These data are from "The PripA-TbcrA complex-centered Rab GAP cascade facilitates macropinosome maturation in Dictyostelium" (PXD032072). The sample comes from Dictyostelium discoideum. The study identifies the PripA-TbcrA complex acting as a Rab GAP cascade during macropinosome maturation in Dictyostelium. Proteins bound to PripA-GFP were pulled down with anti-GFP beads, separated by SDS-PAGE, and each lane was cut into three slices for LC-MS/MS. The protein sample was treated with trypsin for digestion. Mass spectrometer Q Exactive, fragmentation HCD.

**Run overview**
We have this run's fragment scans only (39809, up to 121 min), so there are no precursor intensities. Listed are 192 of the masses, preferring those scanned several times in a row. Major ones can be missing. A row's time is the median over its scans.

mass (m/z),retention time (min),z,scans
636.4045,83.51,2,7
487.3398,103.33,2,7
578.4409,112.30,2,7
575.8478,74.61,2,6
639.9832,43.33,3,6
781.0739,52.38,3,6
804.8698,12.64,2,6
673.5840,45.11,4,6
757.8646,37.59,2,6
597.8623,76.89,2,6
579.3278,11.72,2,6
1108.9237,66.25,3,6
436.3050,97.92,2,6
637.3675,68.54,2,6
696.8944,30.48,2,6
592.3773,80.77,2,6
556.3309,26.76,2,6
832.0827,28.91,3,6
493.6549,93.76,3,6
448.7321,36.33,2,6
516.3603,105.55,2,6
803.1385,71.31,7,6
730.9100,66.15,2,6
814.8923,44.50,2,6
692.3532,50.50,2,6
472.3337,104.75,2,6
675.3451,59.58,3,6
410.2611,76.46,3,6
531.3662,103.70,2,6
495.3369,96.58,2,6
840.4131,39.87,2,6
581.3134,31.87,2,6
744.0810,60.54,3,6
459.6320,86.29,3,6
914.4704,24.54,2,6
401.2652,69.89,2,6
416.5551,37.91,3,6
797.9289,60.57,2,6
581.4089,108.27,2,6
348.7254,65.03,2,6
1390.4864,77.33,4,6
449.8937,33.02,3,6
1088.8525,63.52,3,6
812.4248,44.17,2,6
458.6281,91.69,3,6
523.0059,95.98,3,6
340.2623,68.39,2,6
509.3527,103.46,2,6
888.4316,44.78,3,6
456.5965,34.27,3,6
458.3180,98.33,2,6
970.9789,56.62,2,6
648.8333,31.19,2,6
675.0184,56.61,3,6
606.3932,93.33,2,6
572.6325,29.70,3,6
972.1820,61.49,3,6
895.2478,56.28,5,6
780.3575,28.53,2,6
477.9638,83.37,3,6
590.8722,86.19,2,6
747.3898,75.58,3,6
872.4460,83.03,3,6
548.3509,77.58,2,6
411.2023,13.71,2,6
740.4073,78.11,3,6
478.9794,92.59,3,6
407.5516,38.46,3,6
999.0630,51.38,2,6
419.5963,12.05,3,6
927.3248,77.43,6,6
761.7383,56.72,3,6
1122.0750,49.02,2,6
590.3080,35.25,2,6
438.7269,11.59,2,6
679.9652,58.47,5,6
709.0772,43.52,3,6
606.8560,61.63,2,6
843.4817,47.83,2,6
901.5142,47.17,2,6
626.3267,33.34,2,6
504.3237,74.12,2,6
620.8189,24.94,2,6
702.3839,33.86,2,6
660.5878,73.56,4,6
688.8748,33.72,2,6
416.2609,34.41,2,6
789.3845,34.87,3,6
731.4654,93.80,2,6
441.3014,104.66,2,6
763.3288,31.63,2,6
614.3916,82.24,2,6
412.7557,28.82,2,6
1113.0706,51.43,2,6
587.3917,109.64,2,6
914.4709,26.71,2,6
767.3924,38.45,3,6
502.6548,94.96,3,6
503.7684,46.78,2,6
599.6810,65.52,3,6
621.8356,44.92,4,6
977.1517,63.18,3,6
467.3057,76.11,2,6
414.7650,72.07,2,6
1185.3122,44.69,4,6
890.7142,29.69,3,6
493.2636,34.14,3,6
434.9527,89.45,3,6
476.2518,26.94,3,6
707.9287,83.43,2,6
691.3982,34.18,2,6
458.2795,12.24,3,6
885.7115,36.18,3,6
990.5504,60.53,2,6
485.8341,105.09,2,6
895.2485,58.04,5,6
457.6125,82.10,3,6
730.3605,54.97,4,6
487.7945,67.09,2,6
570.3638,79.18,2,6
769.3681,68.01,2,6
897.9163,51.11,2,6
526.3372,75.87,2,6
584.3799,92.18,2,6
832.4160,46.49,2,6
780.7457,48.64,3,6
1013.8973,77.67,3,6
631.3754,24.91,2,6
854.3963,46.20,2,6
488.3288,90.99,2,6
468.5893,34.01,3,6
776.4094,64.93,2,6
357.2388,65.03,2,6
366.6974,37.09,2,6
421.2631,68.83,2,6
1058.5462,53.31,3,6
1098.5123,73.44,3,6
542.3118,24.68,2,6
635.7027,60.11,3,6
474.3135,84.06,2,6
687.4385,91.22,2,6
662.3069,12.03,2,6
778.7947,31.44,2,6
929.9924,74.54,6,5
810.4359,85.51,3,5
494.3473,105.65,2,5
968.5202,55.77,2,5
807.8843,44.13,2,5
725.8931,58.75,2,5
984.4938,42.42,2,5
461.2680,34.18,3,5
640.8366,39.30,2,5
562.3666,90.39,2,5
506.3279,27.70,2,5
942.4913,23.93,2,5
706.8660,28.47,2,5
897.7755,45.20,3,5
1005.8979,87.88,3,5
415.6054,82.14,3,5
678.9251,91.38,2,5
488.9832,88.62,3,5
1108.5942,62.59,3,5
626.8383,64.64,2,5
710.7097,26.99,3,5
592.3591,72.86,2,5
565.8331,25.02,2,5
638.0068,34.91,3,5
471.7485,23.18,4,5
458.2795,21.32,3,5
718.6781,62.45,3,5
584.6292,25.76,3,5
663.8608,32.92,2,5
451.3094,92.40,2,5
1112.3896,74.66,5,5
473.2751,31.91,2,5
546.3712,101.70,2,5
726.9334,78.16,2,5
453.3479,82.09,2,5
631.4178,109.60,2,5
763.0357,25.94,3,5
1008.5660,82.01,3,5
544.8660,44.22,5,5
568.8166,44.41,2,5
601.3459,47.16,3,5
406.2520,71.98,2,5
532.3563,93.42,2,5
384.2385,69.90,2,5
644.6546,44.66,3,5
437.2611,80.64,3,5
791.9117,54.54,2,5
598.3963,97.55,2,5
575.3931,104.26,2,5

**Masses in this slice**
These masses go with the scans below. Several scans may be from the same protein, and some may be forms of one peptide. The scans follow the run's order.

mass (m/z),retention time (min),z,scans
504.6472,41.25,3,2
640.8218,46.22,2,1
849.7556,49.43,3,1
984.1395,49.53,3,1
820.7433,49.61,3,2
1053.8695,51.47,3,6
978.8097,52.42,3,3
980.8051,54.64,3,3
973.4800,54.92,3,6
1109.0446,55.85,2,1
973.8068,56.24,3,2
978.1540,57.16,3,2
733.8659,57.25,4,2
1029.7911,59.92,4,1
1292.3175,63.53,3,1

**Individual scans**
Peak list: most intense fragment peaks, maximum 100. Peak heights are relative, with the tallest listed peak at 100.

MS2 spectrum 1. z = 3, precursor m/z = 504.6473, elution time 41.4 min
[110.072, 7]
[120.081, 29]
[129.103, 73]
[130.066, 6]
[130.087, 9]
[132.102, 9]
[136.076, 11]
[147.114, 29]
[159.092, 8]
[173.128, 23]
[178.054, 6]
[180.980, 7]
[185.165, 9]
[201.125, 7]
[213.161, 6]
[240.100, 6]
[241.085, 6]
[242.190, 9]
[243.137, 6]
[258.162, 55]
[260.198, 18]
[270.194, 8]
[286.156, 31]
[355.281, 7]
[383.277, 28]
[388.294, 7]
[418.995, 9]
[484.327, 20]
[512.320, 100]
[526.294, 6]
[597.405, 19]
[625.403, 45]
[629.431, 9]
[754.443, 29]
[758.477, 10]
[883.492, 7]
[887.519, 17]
Putative peptide: RILELEEQLKLK
Estimated confidence: high
Alternatives: none
What each peak is: 147.11 [y1 +K], 260.20 [y2 +L], 388.29 [y3 +K], 629.43 [y5 +QL], 758.48 [y6 +E], 887.52 [y7 +E], 270.19 [b2 +RI], 383.28 [b3 +L], 512.32 [b4 +E], 625.40 [b5 +L], 754.44 [b6 +E], 883.49 [b7 +E], 129.10 [y1-H2O], 130.09 [y1-NH3], 355.28 [a3], 484.33 [a4], 597.41 [a5]

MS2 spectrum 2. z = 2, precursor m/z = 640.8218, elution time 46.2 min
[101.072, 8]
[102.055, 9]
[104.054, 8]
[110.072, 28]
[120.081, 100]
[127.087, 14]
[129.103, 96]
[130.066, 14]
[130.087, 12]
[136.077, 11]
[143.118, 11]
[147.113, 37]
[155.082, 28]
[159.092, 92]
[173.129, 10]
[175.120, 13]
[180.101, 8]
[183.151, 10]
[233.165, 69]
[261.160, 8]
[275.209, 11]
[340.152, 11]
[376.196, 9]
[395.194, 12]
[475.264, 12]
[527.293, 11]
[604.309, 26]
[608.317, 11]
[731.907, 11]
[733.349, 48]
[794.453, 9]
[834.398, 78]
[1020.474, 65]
Putative peptide: FLWTEEVNSR
Estimated confidence: high
Alternatives: none
What each peak is: 175.12 [y1 +R], 376.20 [y3 +NS], 475.26 [y4 +V], 604.31 [y5 +E], 733.35 [y6 +E], 834.40 [y7 +T], 1020.47 [y8 +W], 261.16 [b2 +FL], 233.17 [a2], 102.06 [imm E], 120.08 [imm F], 159.09 [imm W]

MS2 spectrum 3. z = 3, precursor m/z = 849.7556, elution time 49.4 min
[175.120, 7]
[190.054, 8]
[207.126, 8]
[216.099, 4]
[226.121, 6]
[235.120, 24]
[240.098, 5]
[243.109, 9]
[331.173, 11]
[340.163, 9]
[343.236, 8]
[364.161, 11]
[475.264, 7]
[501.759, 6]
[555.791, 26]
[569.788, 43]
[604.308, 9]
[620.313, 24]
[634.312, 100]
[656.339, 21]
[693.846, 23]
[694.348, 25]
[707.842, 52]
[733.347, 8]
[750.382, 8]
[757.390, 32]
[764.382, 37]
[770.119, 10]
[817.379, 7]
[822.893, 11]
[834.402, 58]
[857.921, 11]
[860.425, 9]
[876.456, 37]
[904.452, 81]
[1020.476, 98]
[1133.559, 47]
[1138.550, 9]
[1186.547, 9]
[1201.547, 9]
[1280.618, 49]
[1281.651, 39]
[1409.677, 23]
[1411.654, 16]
Compared with scan 2, the neutral mass is about 1266.62 Da heavier. Recurring here: that scan's y1, y4, y5, y6, y7 and y8.
Putative peptide: SSRPVETFPHEFLWTEEVNSR
Estimated confidence: high
Alternatives: none
What each peak is: 175.12 [y1 +R], 475.26 [y4 +VNS], 604.31 [y5 +E], 733.35 [y6 +E], 834.40 [y7 +T], 1020.48 [y8 +W], 1133.56 [y9 +L], 1280.62 [y10 +F], 1409.68 [y11 +E], 331.17 [b3 +SSR], 656.34 [b6 +PVE], 757.39 [b7 +T], 904.45 [b8 +F], 1138.55 [b10 +PH], 569.79 [b10^2], 634.31 [b11^2 +E], 707.84 [b12^2 +F], 764.38 [b13^2 +L], 817.38 [y7-NH3], 876.46 [a8], 207.13 [internal PH-CO], 235.12 [internal PH], 364.16 [internal PHE]

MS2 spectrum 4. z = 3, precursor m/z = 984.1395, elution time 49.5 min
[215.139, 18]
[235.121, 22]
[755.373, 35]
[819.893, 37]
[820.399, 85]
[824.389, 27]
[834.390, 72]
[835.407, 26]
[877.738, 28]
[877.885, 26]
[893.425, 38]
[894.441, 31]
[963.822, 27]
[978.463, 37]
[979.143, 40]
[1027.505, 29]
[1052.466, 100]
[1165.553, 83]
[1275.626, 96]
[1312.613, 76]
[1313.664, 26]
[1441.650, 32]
Putative peptide: ELESSRPVETFPHEFLW[+31.9898]TEEVNSR
Estimated confidence: low
Alternatives: none
What each peak is: 834.39 [y7], 1052.47 [y8 +W[+31.9898]], 1165.55 [y9 +L], 1312.61 [y10 +F], 1441.65 [y11 +E], 1027.51 [b9], 1275.63 [b11 +TF], 755.37 [b13^2 +PH], 819.89 [b14^2 +E], 893.43 [b15^2 +F], 215.14 [a2], 978.46 [precursor-NH3^3], 235.12 [internal PH]

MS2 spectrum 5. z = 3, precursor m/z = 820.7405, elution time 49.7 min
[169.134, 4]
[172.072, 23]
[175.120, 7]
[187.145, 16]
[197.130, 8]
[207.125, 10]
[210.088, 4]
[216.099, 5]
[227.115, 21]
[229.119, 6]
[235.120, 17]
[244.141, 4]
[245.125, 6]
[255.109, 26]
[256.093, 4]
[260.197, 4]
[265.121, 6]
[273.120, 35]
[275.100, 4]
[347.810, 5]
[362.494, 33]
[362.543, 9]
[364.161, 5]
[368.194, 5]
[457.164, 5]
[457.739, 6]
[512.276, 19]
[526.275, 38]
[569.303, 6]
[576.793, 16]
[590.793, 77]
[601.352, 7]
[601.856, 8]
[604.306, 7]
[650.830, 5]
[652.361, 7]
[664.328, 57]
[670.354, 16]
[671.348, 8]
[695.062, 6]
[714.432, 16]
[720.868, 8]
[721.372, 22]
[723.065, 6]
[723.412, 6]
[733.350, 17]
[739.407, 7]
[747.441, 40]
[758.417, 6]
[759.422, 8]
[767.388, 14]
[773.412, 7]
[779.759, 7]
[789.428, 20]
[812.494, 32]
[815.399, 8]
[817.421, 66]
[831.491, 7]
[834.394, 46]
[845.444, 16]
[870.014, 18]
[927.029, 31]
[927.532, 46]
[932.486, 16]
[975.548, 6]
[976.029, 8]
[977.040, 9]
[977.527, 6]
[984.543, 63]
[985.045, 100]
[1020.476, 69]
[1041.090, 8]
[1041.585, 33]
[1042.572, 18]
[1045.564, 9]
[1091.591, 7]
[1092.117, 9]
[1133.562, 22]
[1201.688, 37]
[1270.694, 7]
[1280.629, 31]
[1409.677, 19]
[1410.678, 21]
Compared with scan 3, this peptide measures about 87.05 Da lighter. Shared peaks include scan 3's y1, y5, y6, y7, y8, y9, y10 and y11. Shifted by that mass, divided by the ion's charge: that scan's b6 to 569.30 (b5 here), b7 to 670.35 (b6 here), b8 to 817.42 (b7 here), b10^2 to 526.28 (b9^2 here), b11^2 to 590.79 (b10^2 here).
Putative peptide: SRPVETFPHEFLWTEEVNSR
Estimated confidence: high
Alternatives: none
What each peak is: 175.12 [y1 +R], 604.31 [y5], 733.35 [y6 +E], 834.39 [y7 +T], 1020.48 [y8 +W], 1133.56 [y9 +L], 1280.63 [y10 +F], 1409.68 [y11 +E], 244.14 [b2 +SR], 569.30 [b5 +PVE], 670.35 [b6 +T], 817.42 [b7 +F], 457.74 [b8^2 +P], 526.28 [b9^2 +H], 590.79 [b10^2 +E], 664.33 [b11^2 +F], 720.87 [b12^2 +L], 245.13 [y2-NH3], 227.12 [b2-NH3], 789.43 [a7], 364.16 [internal PHE], 1410.68 [y11 isotope]

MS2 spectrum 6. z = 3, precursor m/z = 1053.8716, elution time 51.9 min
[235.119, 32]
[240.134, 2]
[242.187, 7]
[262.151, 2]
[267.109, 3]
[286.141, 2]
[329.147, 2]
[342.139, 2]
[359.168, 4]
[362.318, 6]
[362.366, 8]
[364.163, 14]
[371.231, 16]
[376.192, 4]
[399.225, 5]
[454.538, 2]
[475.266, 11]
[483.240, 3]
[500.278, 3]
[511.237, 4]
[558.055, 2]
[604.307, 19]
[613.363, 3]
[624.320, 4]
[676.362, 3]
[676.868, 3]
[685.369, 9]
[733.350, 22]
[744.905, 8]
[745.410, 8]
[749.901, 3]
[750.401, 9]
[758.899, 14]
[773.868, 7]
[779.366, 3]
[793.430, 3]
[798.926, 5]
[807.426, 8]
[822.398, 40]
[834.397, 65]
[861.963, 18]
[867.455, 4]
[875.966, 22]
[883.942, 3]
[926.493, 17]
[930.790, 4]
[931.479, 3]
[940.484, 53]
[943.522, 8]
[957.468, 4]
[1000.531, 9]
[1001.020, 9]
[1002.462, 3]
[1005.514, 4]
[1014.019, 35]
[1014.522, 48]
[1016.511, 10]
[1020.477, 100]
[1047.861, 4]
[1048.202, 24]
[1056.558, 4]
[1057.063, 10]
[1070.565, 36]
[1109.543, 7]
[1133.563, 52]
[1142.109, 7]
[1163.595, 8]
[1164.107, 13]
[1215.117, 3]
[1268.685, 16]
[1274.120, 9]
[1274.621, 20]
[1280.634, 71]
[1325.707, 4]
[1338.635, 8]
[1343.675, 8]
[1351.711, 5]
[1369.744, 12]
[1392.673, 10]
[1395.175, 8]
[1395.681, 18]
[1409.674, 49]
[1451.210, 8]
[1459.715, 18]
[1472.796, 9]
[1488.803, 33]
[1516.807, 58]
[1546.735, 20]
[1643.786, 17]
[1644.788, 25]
Against scan 3, this peptide measures about 612.35 Da heavier. The peaks in common include scan 3's y4, y5, y6, y7, y8, y9, y10 and y11. Shifted by that mass, divided by the ion's charge: scan 3's b3 to 943.52 (b8 here), b6 to 1268.69 (b11 here), b7 to 1369.74 (b12 here), b8 to 1516.81 (b13 here), b10^2 to 875.97 (b15^2 here).
Putative peptide: IKELESSRPVETFPHEFLWTEEVNSR
Estimated confidence: high
Alternatives: none
What each peak is: 262.15 [y2 +SR], 376.19 [y3 +N], 475.27 [y4 +V], 604.31 [y5 +E], 733.35 [y6 +E], 834.40 [y7 +T], 1020.48 [y8 +W], 1133.56 [y9 +L], 1280.63 [y10 +F], 1409.67 [y11 +E], 1546.74 [y12 +H], 773.87 [y12^2], 1643.79 [y13 +P], 822.40 [y13^2], 1274.12 [y21^2], 1338.64 [y22^2 +E], 1395.18 [y23^2 +L], 1459.72 [y24^2 +E], 242.19 [b2 +IK], 371.23 [b3 +E], 613.36 [b5 +LE], 943.52 [b8 +SSR], 1268.69 [b11 +PVE], 1369.74 [b12 +T], 685.37 [b12^2], 1516.81 [b13 +F], 758.90 [b13^2], 807.43 [b14^2 +P], 875.97 [b15^2 +H], 940.48 [b16^2 +E], 1014.02 [b17^2 +F], 1070.57 [b18^2 +L], 1163.60 [b19^2 +W], 359.17 [y3-NH3], 1002.46 [y8-H2O], 1451.21 [y24-NH3^2], 926.49 [b8-NH3], 1351.71 [b12-H2O], 676.36 [b12-H2O^2], 676.87 [b12-NH3^2], 749.90 [b13-H2O^2], 750.40 [b13-NH3^2], 798.93 [b14-NH3^2], 867.46 [b15-NH3^2], 931.48 [b16-H2O^2], 1005.51 [b17-NH3^2], 1488.80 [a13], 1047.86 [precursor-H2O^3], 1048.20 [precursor-NH3^3], 235.12 [internal PH], 267.11 [internal HE], 364.16 [internal PHE], 624.32 [internal PHEFL], 1014.52 [b17^2 isotope], 1274.62 [y21^2 isotope], 1395.68 [y23^2 isotope], 1644.79 [y13 isotope]

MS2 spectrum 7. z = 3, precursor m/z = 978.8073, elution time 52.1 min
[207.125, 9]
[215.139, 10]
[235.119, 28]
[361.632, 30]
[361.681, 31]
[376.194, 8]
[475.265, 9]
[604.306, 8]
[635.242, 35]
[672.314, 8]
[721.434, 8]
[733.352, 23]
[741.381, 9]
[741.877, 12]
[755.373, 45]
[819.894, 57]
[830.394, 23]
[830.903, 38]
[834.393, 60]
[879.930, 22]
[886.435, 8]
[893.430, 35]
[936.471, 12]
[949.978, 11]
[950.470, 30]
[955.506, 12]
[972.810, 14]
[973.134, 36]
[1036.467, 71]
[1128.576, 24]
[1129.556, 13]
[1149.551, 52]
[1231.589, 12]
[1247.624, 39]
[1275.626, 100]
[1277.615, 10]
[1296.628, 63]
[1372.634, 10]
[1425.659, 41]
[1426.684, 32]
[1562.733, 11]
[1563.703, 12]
Putative peptide: ELESSRPVETFPHEFLW[+15.9949]TEEVNSR
Estimated confidence: low
Alternatives: none
What each peak is: 376.19 [y3 +NSR], 475.27 [y4 +V], 604.31 [y5 +E], 733.35 [y6 +E], 834.39 [y7 +T], 1036.47 [y8 +W[+15.9949]], 1149.55 [y9 +L], 1296.63 [y10 +F], 1425.66 [y11 +E], 1562.73 [y12 +H], 830.39 [y13^2 +P], 1275.63 [b11], 755.37 [b13^2 +PH], 819.89 [b14^2 +E], 893.43 [b15^2 +F], 949.98 [b16^2 +L], 215.14 [a2], 1247.62 [a11], 972.81 [precursor-H2O^3], 973.13 [precursor-NH3^3], 207.13 [internal PH-CO], 235.12 [internal PH], 830.90 [y13^2 isotope]

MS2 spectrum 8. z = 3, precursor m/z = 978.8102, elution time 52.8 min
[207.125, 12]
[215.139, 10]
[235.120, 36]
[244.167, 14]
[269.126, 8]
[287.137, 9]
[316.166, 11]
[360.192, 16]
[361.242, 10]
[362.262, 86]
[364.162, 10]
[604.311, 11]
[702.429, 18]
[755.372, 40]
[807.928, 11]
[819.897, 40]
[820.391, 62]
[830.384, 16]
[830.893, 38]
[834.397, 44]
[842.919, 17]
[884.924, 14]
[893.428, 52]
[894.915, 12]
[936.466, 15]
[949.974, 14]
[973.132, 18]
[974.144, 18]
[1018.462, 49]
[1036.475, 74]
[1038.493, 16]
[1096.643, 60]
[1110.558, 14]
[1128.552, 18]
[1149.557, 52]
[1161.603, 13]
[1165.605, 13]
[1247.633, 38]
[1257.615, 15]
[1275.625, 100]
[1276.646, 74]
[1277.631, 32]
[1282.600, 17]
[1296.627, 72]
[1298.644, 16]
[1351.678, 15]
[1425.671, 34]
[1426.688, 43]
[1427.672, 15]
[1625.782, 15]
Putative peptide: ELESSRPVETFPHEFLW[+15.9949]TEEVNSR
Estimated confidence: low
Alternatives: none
What each peak is: 604.31 [y5], 834.40 [y7 +TE], 1036.48 [y8 +W[+15.9949]], 1149.56 [y9 +L], 1296.63 [y10 +F], 1425.67 [y11 +E], 1128.55 [b10], 1275.63 [b11 +F], 755.37 [b13^2 +PH], 819.90 [b14^2 +E], 893.43 [b15^2 +F], 949.97 [b16^2 +L], 1018.46 [y8-H2O], 894.92 [y14-H2O^2], 1257.62 [b11-H2O], 884.92 [b15-NH3^2], 215.14 [a2], 1247.63 [a11], 973.13 [precursor-NH3^3], 207.13 [internal PH-CO], 235.12 [internal PH], 316.17 [internal LW[+15.9949]], 364.16 [internal PHE]

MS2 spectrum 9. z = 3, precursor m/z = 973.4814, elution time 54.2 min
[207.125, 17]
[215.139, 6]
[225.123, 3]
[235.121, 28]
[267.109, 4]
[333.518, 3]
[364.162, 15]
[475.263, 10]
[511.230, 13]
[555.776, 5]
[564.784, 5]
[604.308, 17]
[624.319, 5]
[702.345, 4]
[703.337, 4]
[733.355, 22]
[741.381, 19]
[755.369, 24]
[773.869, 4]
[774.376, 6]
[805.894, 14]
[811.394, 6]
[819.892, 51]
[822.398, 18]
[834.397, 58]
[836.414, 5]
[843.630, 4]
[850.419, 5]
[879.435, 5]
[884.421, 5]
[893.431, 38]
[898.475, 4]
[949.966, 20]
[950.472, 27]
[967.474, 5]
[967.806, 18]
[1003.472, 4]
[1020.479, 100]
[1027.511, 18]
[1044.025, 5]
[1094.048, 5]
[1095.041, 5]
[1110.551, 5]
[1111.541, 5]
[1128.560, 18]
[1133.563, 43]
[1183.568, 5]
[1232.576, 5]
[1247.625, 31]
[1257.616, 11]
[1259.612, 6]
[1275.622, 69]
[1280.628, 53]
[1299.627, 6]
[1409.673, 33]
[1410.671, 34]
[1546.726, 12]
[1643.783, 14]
Compared with scan 6, this peptide measures about 241.17 Da lighter. Recurring here: scan 6's y8, y9, y10, y11, y12, y12^2, y13 and y13^2. Shifted by that mass, divided by the ion's charge: scan 6's b8 to 702.35 (b6 here), b11 to 1027.51 (b9 here), b12 to 1128.56 (b10 here), b12^2 to 564.78 (b10^2 here), b13 to 1275.62 (b11 here).
Putative peptide: ELESSRPVETFPHEFLWTEEVNSR
Estimated confidence: high
Alternatives: none
What each peak is: 475.26 [y4], 604.31 [y5 +E], 733.36 [y6 +E], 834.40 [y7 +T], 1020.48 [y8 +W], 1133.56 [y9 +L], 1280.63 [y10 +F], 1409.67 [y11 +E], 1546.73 [y12 +H], 773.87 [y12^2], 1643.78 [y13 +P], 822.40 [y13^2], 702.35 [b6], 898.48 [b8 +PV], 1027.51 [b9 +E], 1128.56 [b10 +T], 564.78 [b10^2], 1275.62 [b11 +F], 755.37 [b13^2 +PH], 819.89 [b14^2 +E], 893.43 [b15^2 +F], 949.97 [b16^2 +L], 225.12 [b2-H2O], 1110.55 [b10-H2O], 1111.54 [b10-NH3], 555.78 [b10-H2O^2], 1257.62 [b11-H2O], 884.42 [b15-H2O^2], 215.14 [a2], 1247.63 [a11], 967.47 [precursor-H2O^3], 967.81 [precursor-NH3^3], 207.13 [internal PH-CO], 235.12 [internal PH], 267.11 [internal HE], 364.16 [internal PHE], 511.23 [internal FPHE], 624.32 [internal PHEFL], 774.38 [y12^2 isotope], 950.47 [b16^2 isotope], 1410.67 [y11 isotope]

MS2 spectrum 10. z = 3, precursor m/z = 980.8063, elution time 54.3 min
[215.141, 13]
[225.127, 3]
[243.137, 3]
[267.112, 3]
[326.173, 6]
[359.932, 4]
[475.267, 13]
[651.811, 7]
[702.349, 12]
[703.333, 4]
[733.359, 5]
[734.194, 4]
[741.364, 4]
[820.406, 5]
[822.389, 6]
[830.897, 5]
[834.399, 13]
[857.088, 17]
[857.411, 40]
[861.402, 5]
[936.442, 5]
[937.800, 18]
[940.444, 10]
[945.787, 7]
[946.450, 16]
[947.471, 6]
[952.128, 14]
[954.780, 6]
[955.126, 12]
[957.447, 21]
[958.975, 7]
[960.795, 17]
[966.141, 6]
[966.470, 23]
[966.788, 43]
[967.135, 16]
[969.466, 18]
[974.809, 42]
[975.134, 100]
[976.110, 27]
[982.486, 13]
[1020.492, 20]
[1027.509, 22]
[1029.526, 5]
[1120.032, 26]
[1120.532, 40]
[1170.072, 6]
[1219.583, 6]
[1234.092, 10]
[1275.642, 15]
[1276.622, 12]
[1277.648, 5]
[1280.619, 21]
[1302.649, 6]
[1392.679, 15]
Putative peptide: ELESSRPVETFPHEFLWTEEVNSR with a sodium ion in place of a proton (+21.982 Da) (unlocalised)
Estimated confidence: low
Alternatives: none
What each peak is: 475.27 [y4], 733.36 [y6 +EE], 834.40 [y7 +T], 1020.49 [y8 +W], 1280.62 [y10 +FL], 957.45 [y15^2], 1120.03 [y18^2 +PVE], 857.09 [y21^3 +SSR], 243.14 [b2 +EL], 702.35 [b6], 1027.51 [b9 +PVE], 1275.64 [b11 +TF], 830.90 [b14^2 +PHE[+21.9819]], 1276.62 [y21-NH3^2], 225.13 [b2-H2O], 822.39 [b14-NH3^2], 215.14 [a2], 974.81 [precursor-H2O^3], 975.13 [precursor-NH3^3], 326.17 [internal PVE], 1120.53 [y18^2 isotope]

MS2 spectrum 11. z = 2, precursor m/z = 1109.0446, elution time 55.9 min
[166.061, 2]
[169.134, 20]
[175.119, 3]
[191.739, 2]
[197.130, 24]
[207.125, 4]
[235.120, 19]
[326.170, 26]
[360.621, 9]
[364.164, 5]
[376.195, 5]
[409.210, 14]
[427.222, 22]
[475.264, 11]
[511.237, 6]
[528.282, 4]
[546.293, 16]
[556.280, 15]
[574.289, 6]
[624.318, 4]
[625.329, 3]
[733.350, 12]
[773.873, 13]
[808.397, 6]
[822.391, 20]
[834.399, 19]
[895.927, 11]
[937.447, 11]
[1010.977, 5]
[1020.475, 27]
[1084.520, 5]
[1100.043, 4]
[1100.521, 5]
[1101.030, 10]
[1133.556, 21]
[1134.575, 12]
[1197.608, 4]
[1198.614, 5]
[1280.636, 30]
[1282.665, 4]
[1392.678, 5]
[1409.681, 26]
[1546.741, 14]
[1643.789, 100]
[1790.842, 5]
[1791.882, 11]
Against scan 5, this peptide measures about 243.13 Da lighter. Recurring here: that scan's y1, y6, y7, y8, y9, y10 and y11. Moved by the same mass: scan 5's b5 to 326.17 (b3 here), b6 to 427.22 (b4 here), b7 to 574.29 (b5 here).
Putative peptide: PVETFPHEFLWTEEVNSR
Estimated confidence: high
Alternatives: none
What each peak is: 175.12 [y1 +R], 376.20 [y3 +NS], 475.26 [y4 +V], 733.35 [y6 +EE], 834.40 [y7 +T], 1020.48 [y8 +W], 1133.56 [y9 +L], 1280.64 [y10 +F], 1409.68 [y11 +E], 1546.74 [y12 +H], 773.87 [y12^2], 1643.79 [y13 +P], 822.39 [y13^2], 1790.84 [y14 +F], 895.93 [y14^2], 1010.98 [y16^2 +ET], 197.13 [b2 +PV], 326.17 [b3 +E], 427.22 [b4 +T], 574.29 [b5 +F], 808.40 [b7 +PH], 937.45 [b8 +E], 1084.52 [b9 +F], 1197.61 [b10 +L], 409.21 [b4-H2O], 556.28 [b5-H2O], 169.13 [a2], 546.29 [a5], 1100.04 [precursor-H2O^2], 1100.52 [precursor-NH3^2], 207.13 [internal PH-CO], 235.12 [internal PH], 364.16 [internal PHE], 624.32 [internal PHEFL], 1101.03 [precursor-NH3^2 isotope], 1198.61 [b10 isotope]

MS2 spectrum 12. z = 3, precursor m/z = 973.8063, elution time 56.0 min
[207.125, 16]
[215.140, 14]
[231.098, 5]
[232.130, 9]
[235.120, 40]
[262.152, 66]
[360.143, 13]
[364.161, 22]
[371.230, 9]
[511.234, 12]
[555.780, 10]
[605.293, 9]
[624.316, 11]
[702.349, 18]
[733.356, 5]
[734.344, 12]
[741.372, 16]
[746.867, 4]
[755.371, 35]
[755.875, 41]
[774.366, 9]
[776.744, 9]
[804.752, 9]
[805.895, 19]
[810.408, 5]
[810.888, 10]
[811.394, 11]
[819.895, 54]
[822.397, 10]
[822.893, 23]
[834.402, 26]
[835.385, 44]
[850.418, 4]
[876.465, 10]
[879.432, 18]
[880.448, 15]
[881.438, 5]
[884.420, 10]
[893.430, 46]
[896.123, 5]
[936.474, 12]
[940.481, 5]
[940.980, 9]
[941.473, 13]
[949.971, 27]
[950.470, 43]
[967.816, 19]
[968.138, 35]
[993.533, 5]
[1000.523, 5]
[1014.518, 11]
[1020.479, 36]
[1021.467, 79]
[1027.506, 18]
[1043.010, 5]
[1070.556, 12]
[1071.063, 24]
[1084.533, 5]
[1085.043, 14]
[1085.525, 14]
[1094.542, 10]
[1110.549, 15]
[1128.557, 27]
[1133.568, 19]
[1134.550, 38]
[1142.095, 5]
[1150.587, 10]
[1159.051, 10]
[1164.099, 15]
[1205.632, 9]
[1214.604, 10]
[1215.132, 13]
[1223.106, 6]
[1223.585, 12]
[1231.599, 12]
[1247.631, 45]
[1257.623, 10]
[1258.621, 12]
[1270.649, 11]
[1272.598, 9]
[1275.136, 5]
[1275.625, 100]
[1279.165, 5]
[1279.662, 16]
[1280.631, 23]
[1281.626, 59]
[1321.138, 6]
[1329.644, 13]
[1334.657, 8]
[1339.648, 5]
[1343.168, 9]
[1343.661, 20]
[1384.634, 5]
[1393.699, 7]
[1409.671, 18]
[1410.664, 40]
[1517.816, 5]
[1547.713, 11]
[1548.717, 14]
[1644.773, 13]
Against scan 9, the neutral mass is about 0.97 Da heavier. The peaks in common include that scan's b6, b9, b10, b11, b13^2, b14^2, b15^2 and b16^2. Moved by the same mass: that scan's y5 to 605.29, y6 to 734.34, y7 to 835.39, y8 to 1021.47, y9 to 1134.55.
Putative peptide: ELESSRPVETFPHEFLWTEEVN[+0.9840]SR
Estimated confidence: high
Alternatives: none
What each peak is: 262.15 [y2 +SR], 605.29 [y5 +EVN[+0.9840]], 734.34 [y6 +E], 835.39 [y7 +T], 1021.47 [y8 +W], 511.23 [y8^2], 1134.55 [y9 +L], 1281.63 [y10 +F], 1410.66 [y11 +E], 1547.71 [y12 +H], 774.37 [y12^2], 1644.77 [y13 +P], 822.89 [y13^2], 702.35 [b6], 1027.51 [b9 +PVE], 1128.56 [b10 +T], 1275.63 [b11 +F], 755.37 [b13^2 +PH], 819.90 [b14^2 +E], 893.43 [b15^2 +F], 949.97 [b16^2 +L], 1043.01 [b17^2 +W], 1329.64 [b22^2], 880.45 [b8-H2O], 881.44 [b8-NH3], 1110.55 [b10-H2O], 555.78 [b10-H2O^2], 1257.62 [b11-H2O], 746.87 [b13-NH3^2], 810.89 [b14-H2O^2], 811.39 [b14-NH3^2], 884.42 [b15-H2O^2], 940.98 [b16-H2O^2], 941.47 [b16-NH3^2], 1084.53 [b18-H2O^2], 215.14 [a2], 1247.63 [a11], 968.14 [precursor-NH3^3], 207.13 [internal PH-CO], 231.10 [internal ET], 235.12 [internal PH], 360.14 [internal TEE], 364.16 [internal PHE], 624.32 [internal PHEFL], 755.88 [b13^2 isotope], 950.47 [b16^2 isotope], 1258.62 [b11-H2O isotope], 1548.72 [y12 isotope]

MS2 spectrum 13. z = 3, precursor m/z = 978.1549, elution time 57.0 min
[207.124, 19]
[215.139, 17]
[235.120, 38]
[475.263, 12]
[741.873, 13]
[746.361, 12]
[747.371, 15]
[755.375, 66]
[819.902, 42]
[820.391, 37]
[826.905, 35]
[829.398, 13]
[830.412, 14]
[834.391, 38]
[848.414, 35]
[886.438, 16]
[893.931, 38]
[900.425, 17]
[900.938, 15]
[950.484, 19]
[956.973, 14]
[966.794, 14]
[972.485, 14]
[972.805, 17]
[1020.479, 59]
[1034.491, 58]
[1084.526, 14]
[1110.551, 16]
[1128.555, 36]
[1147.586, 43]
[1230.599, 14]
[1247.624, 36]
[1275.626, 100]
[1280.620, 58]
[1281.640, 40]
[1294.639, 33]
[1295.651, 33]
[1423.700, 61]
Putative peptide: ELESSRPVETFPHEFLWTE[+14.0157]EVNSR
Estimated confidence: very low
Alternatives: ELESSRPVETFPHEFLWTEE[+14.0157]VNSR - very low; ELESSRPVETFPHE[+14.0157]FLWTEEVNSR - very low
The fragments leave the site open.
What each peak is for the first candidate: 475.26 [y4], 747.37 [y6 +E[+14.0157]E], 848.41 [y7 +T], 1034.49 [y8 +W], 1147.59 [y9 +L], 1294.64 [y10 +F], 1423.70 [y11 +E], 829.40 [y13^2 +PH], 1128.56 [b10], 1275.63 [b11 +F], 755.38 [b13^2 +PH], 819.90 [b14^2 +E], 830.41 [y7-H2O], 820.39 [y13-H2O^2], 893.93 [y14-H2O^2], 1110.55 [b10-H2O], 746.36 [b13-H2O^2], 1084.53 [b18-H2O^2], 215.14 [a2], 1247.62 [a11], 972.49 [precursor-NH3^3], 207.12 [internal PH-CO], 235.12 [internal PH], 1295.65 [y10 isotope]

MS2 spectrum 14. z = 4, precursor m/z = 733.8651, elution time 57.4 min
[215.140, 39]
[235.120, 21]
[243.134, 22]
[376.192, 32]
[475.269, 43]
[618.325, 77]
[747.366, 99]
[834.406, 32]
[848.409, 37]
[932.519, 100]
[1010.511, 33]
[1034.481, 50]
Putative peptide: ELESSRPVETFPHEFLWTEE[+14.0157]VNSR
Estimated confidence: low
Alternatives: none
What each peak is: 376.19 [y3 +NSR], 475.27 [y4 +V], 618.33 [y5 +E[+14.0157]], 747.37 [y6 +E], 848.41 [y7 +T], 1034.48 [y8 +W], 243.13 [b2 +EL], 215.14 [a2], 235.12 [internal PH]

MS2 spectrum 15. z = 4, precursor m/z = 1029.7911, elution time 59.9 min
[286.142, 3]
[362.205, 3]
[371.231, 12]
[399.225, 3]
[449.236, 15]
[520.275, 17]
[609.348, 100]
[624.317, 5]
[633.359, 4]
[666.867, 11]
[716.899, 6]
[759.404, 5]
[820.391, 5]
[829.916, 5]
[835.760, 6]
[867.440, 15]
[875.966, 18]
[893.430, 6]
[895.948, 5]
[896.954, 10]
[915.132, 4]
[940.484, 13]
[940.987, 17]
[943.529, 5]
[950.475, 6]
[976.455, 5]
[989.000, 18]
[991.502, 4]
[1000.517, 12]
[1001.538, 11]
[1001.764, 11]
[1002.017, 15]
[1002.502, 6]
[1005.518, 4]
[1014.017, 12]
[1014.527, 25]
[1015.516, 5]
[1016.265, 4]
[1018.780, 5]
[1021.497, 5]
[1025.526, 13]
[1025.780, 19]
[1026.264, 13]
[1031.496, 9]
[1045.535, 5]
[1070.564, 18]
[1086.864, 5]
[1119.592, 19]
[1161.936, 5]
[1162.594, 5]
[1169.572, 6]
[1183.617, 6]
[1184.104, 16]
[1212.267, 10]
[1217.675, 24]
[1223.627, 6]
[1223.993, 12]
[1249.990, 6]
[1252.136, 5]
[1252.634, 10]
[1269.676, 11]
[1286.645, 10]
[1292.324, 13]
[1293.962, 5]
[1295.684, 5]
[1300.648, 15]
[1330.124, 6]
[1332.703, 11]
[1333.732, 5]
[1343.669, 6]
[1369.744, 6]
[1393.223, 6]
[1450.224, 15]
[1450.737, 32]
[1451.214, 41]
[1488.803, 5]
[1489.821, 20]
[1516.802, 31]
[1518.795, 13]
Relative to scan 6, the neutral mass is about 956.54 Da heavier. The peaks in common include that scan's b3, b8, b12, b13, b15^2, b16^2, b17^2 and b18^2. Moved by the same mass, divided by the ion's charge: that scan's y12^2 to 1252.14 (y21^2 here), y13^2 to 1300.65 (y22^2 here).
Putative peptide: IKELESSRPVETFPHEFLWTEEVN[+0.9840]SRDLLIASQSK
Estimated confidence: high
Alternatives: none
What each peak is: 362.21 [y3 +QSK], 449.24 [y4 +S], 520.28 [y5 +A], 633.36 [y6 +I], 1217.68 [y11], 609.35 [y11^2], 1332.70 [y12 +N[+0.9840]], 666.87 [y12^2], 895.95 [y16^2], 989.00 [y17^2 +W], 1045.54 [y18^2 +L], 1183.62 [y20^2 +EF], 1252.14 [y21^2 +H], 1300.65 [y22^2 +P], 867.44 [y22^3], 1292.32 [y33^3], 371.23 [b3 +IKE], 943.53 [b8], 1369.74 [b12], 1516.80 [b13 +F], 875.97 [b15^2 +PH], 940.48 [b16^2 +E], 1014.02 [b17^2 +F], 1070.56 [b18^2 +L], 1450.22 [b24^2], 1161.94 [b29^3], 1005.52 [b17-NH3^2], 1488.80 [a13], 1025.53 [precursor-NH3^4], 624.32 [internal PHEFL], 940.99 [b16^2 isotope], 1014.53 [b17^2 isotope], 1025.78 [precursor-NH3^4 isotope], 1252.63 [y21^2 isotope], 1450.74 [b24^2 isotope]

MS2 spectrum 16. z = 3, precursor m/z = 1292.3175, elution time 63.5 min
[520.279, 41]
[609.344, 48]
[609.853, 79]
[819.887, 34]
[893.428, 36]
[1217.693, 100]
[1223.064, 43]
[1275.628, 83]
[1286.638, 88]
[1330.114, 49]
Compared with scan 15, this peptide measures about 241.20 Da lighter. Recurring here: that scan's y5, y11 and y11^2. Moved by the same mass, divided by the ion's charge: that scan's b16^2 to 819.89 (b14^2 here), b17^2 to 893.43 (b15^2 here).
Putative peptide: ELESSRPVETFPHEFLWTEEVN[+0.9840]SRDLLIASQSK
Estimated confidence: low
Alternatives: none
What each peak is: 520.28 [y5], 1217.69 [y11], 609.34 [y11^2], 1275.63 [b11], 819.89 [b14^2 +PHE], 893.43 [b15^2 +F], 1286.64 [precursor-NH3^3]

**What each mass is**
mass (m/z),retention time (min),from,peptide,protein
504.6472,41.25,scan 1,RILELEEQLKLK,DDB_G0275795
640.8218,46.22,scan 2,FLWTEEVNSR,DDB_G0275795
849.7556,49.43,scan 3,SSRPVETFPHEFLWTEEVNSR,DDB_G0275795
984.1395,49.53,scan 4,ELESSRPVETFPHEFLW[+31.9898]TEEVNSR (only a guess),"DDB_G0275795, if the peptide is right"
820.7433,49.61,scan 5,SRPVETFPHEFLWTEEVNSR,DDB_G0275795
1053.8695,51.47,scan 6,IKELESSRPVETFPHEFLWTEEVNSR,DDB_G0275795
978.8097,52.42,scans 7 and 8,ELESSRPVETFPHEFLW[+15.9949]TEEVNSR (only a guess),"DDB_G0275795, if the peptide is right"
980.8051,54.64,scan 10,"ELESSRPVETFPHEFLWTEEVNSR and a sodium ion in place of a proton (+21.982 Da), position not fixed by the fragments (only a guess)","DDB_G0275795, if the peptide is right"
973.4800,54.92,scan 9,ELESSRPVETFPHEFLWTEEVNSR,DDB_G0275795
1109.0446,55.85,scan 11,PVETFPHEFLWTEEVNSR,DDB_G0275795
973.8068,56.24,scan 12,ELESSRPVETFPHEFLWTEEVN[+0.9840]SR,DDB_G0275795
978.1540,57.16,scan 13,ELESSRPVETFPHEFLWTE[+14.0157]EVNSR (only a guess),"DDB_G0275795, if the peptide is right"
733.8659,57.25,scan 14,ELESSRPVETFPHEFLWTEE[+14.0157]VNSR (only a guess),"DDB_G0275795, if the peptide is right"
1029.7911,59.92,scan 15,IKELESSRPVETFPHEFLWTEEVN[+0.9840]SRDLLIASQSK,DDB_G0275795
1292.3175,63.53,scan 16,ELESSRPVETFPHEFLWTEEVN[+0.9840]SRDLLIASQSK (uncertain),"DDB_G0275795, if the peptide is right"

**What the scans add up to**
- Scans 1, 2, 3, 5, 6, 9, 11, 12 and 15: 8 peptides of PH domain-containing protein DDB_G0275795 (DDB_G0275795, Q1ZXL0). These scans cover residues 568-614 of its 808 residues. Scans 4, 7, 8, 10, 13, 14 and 16 may belong here too.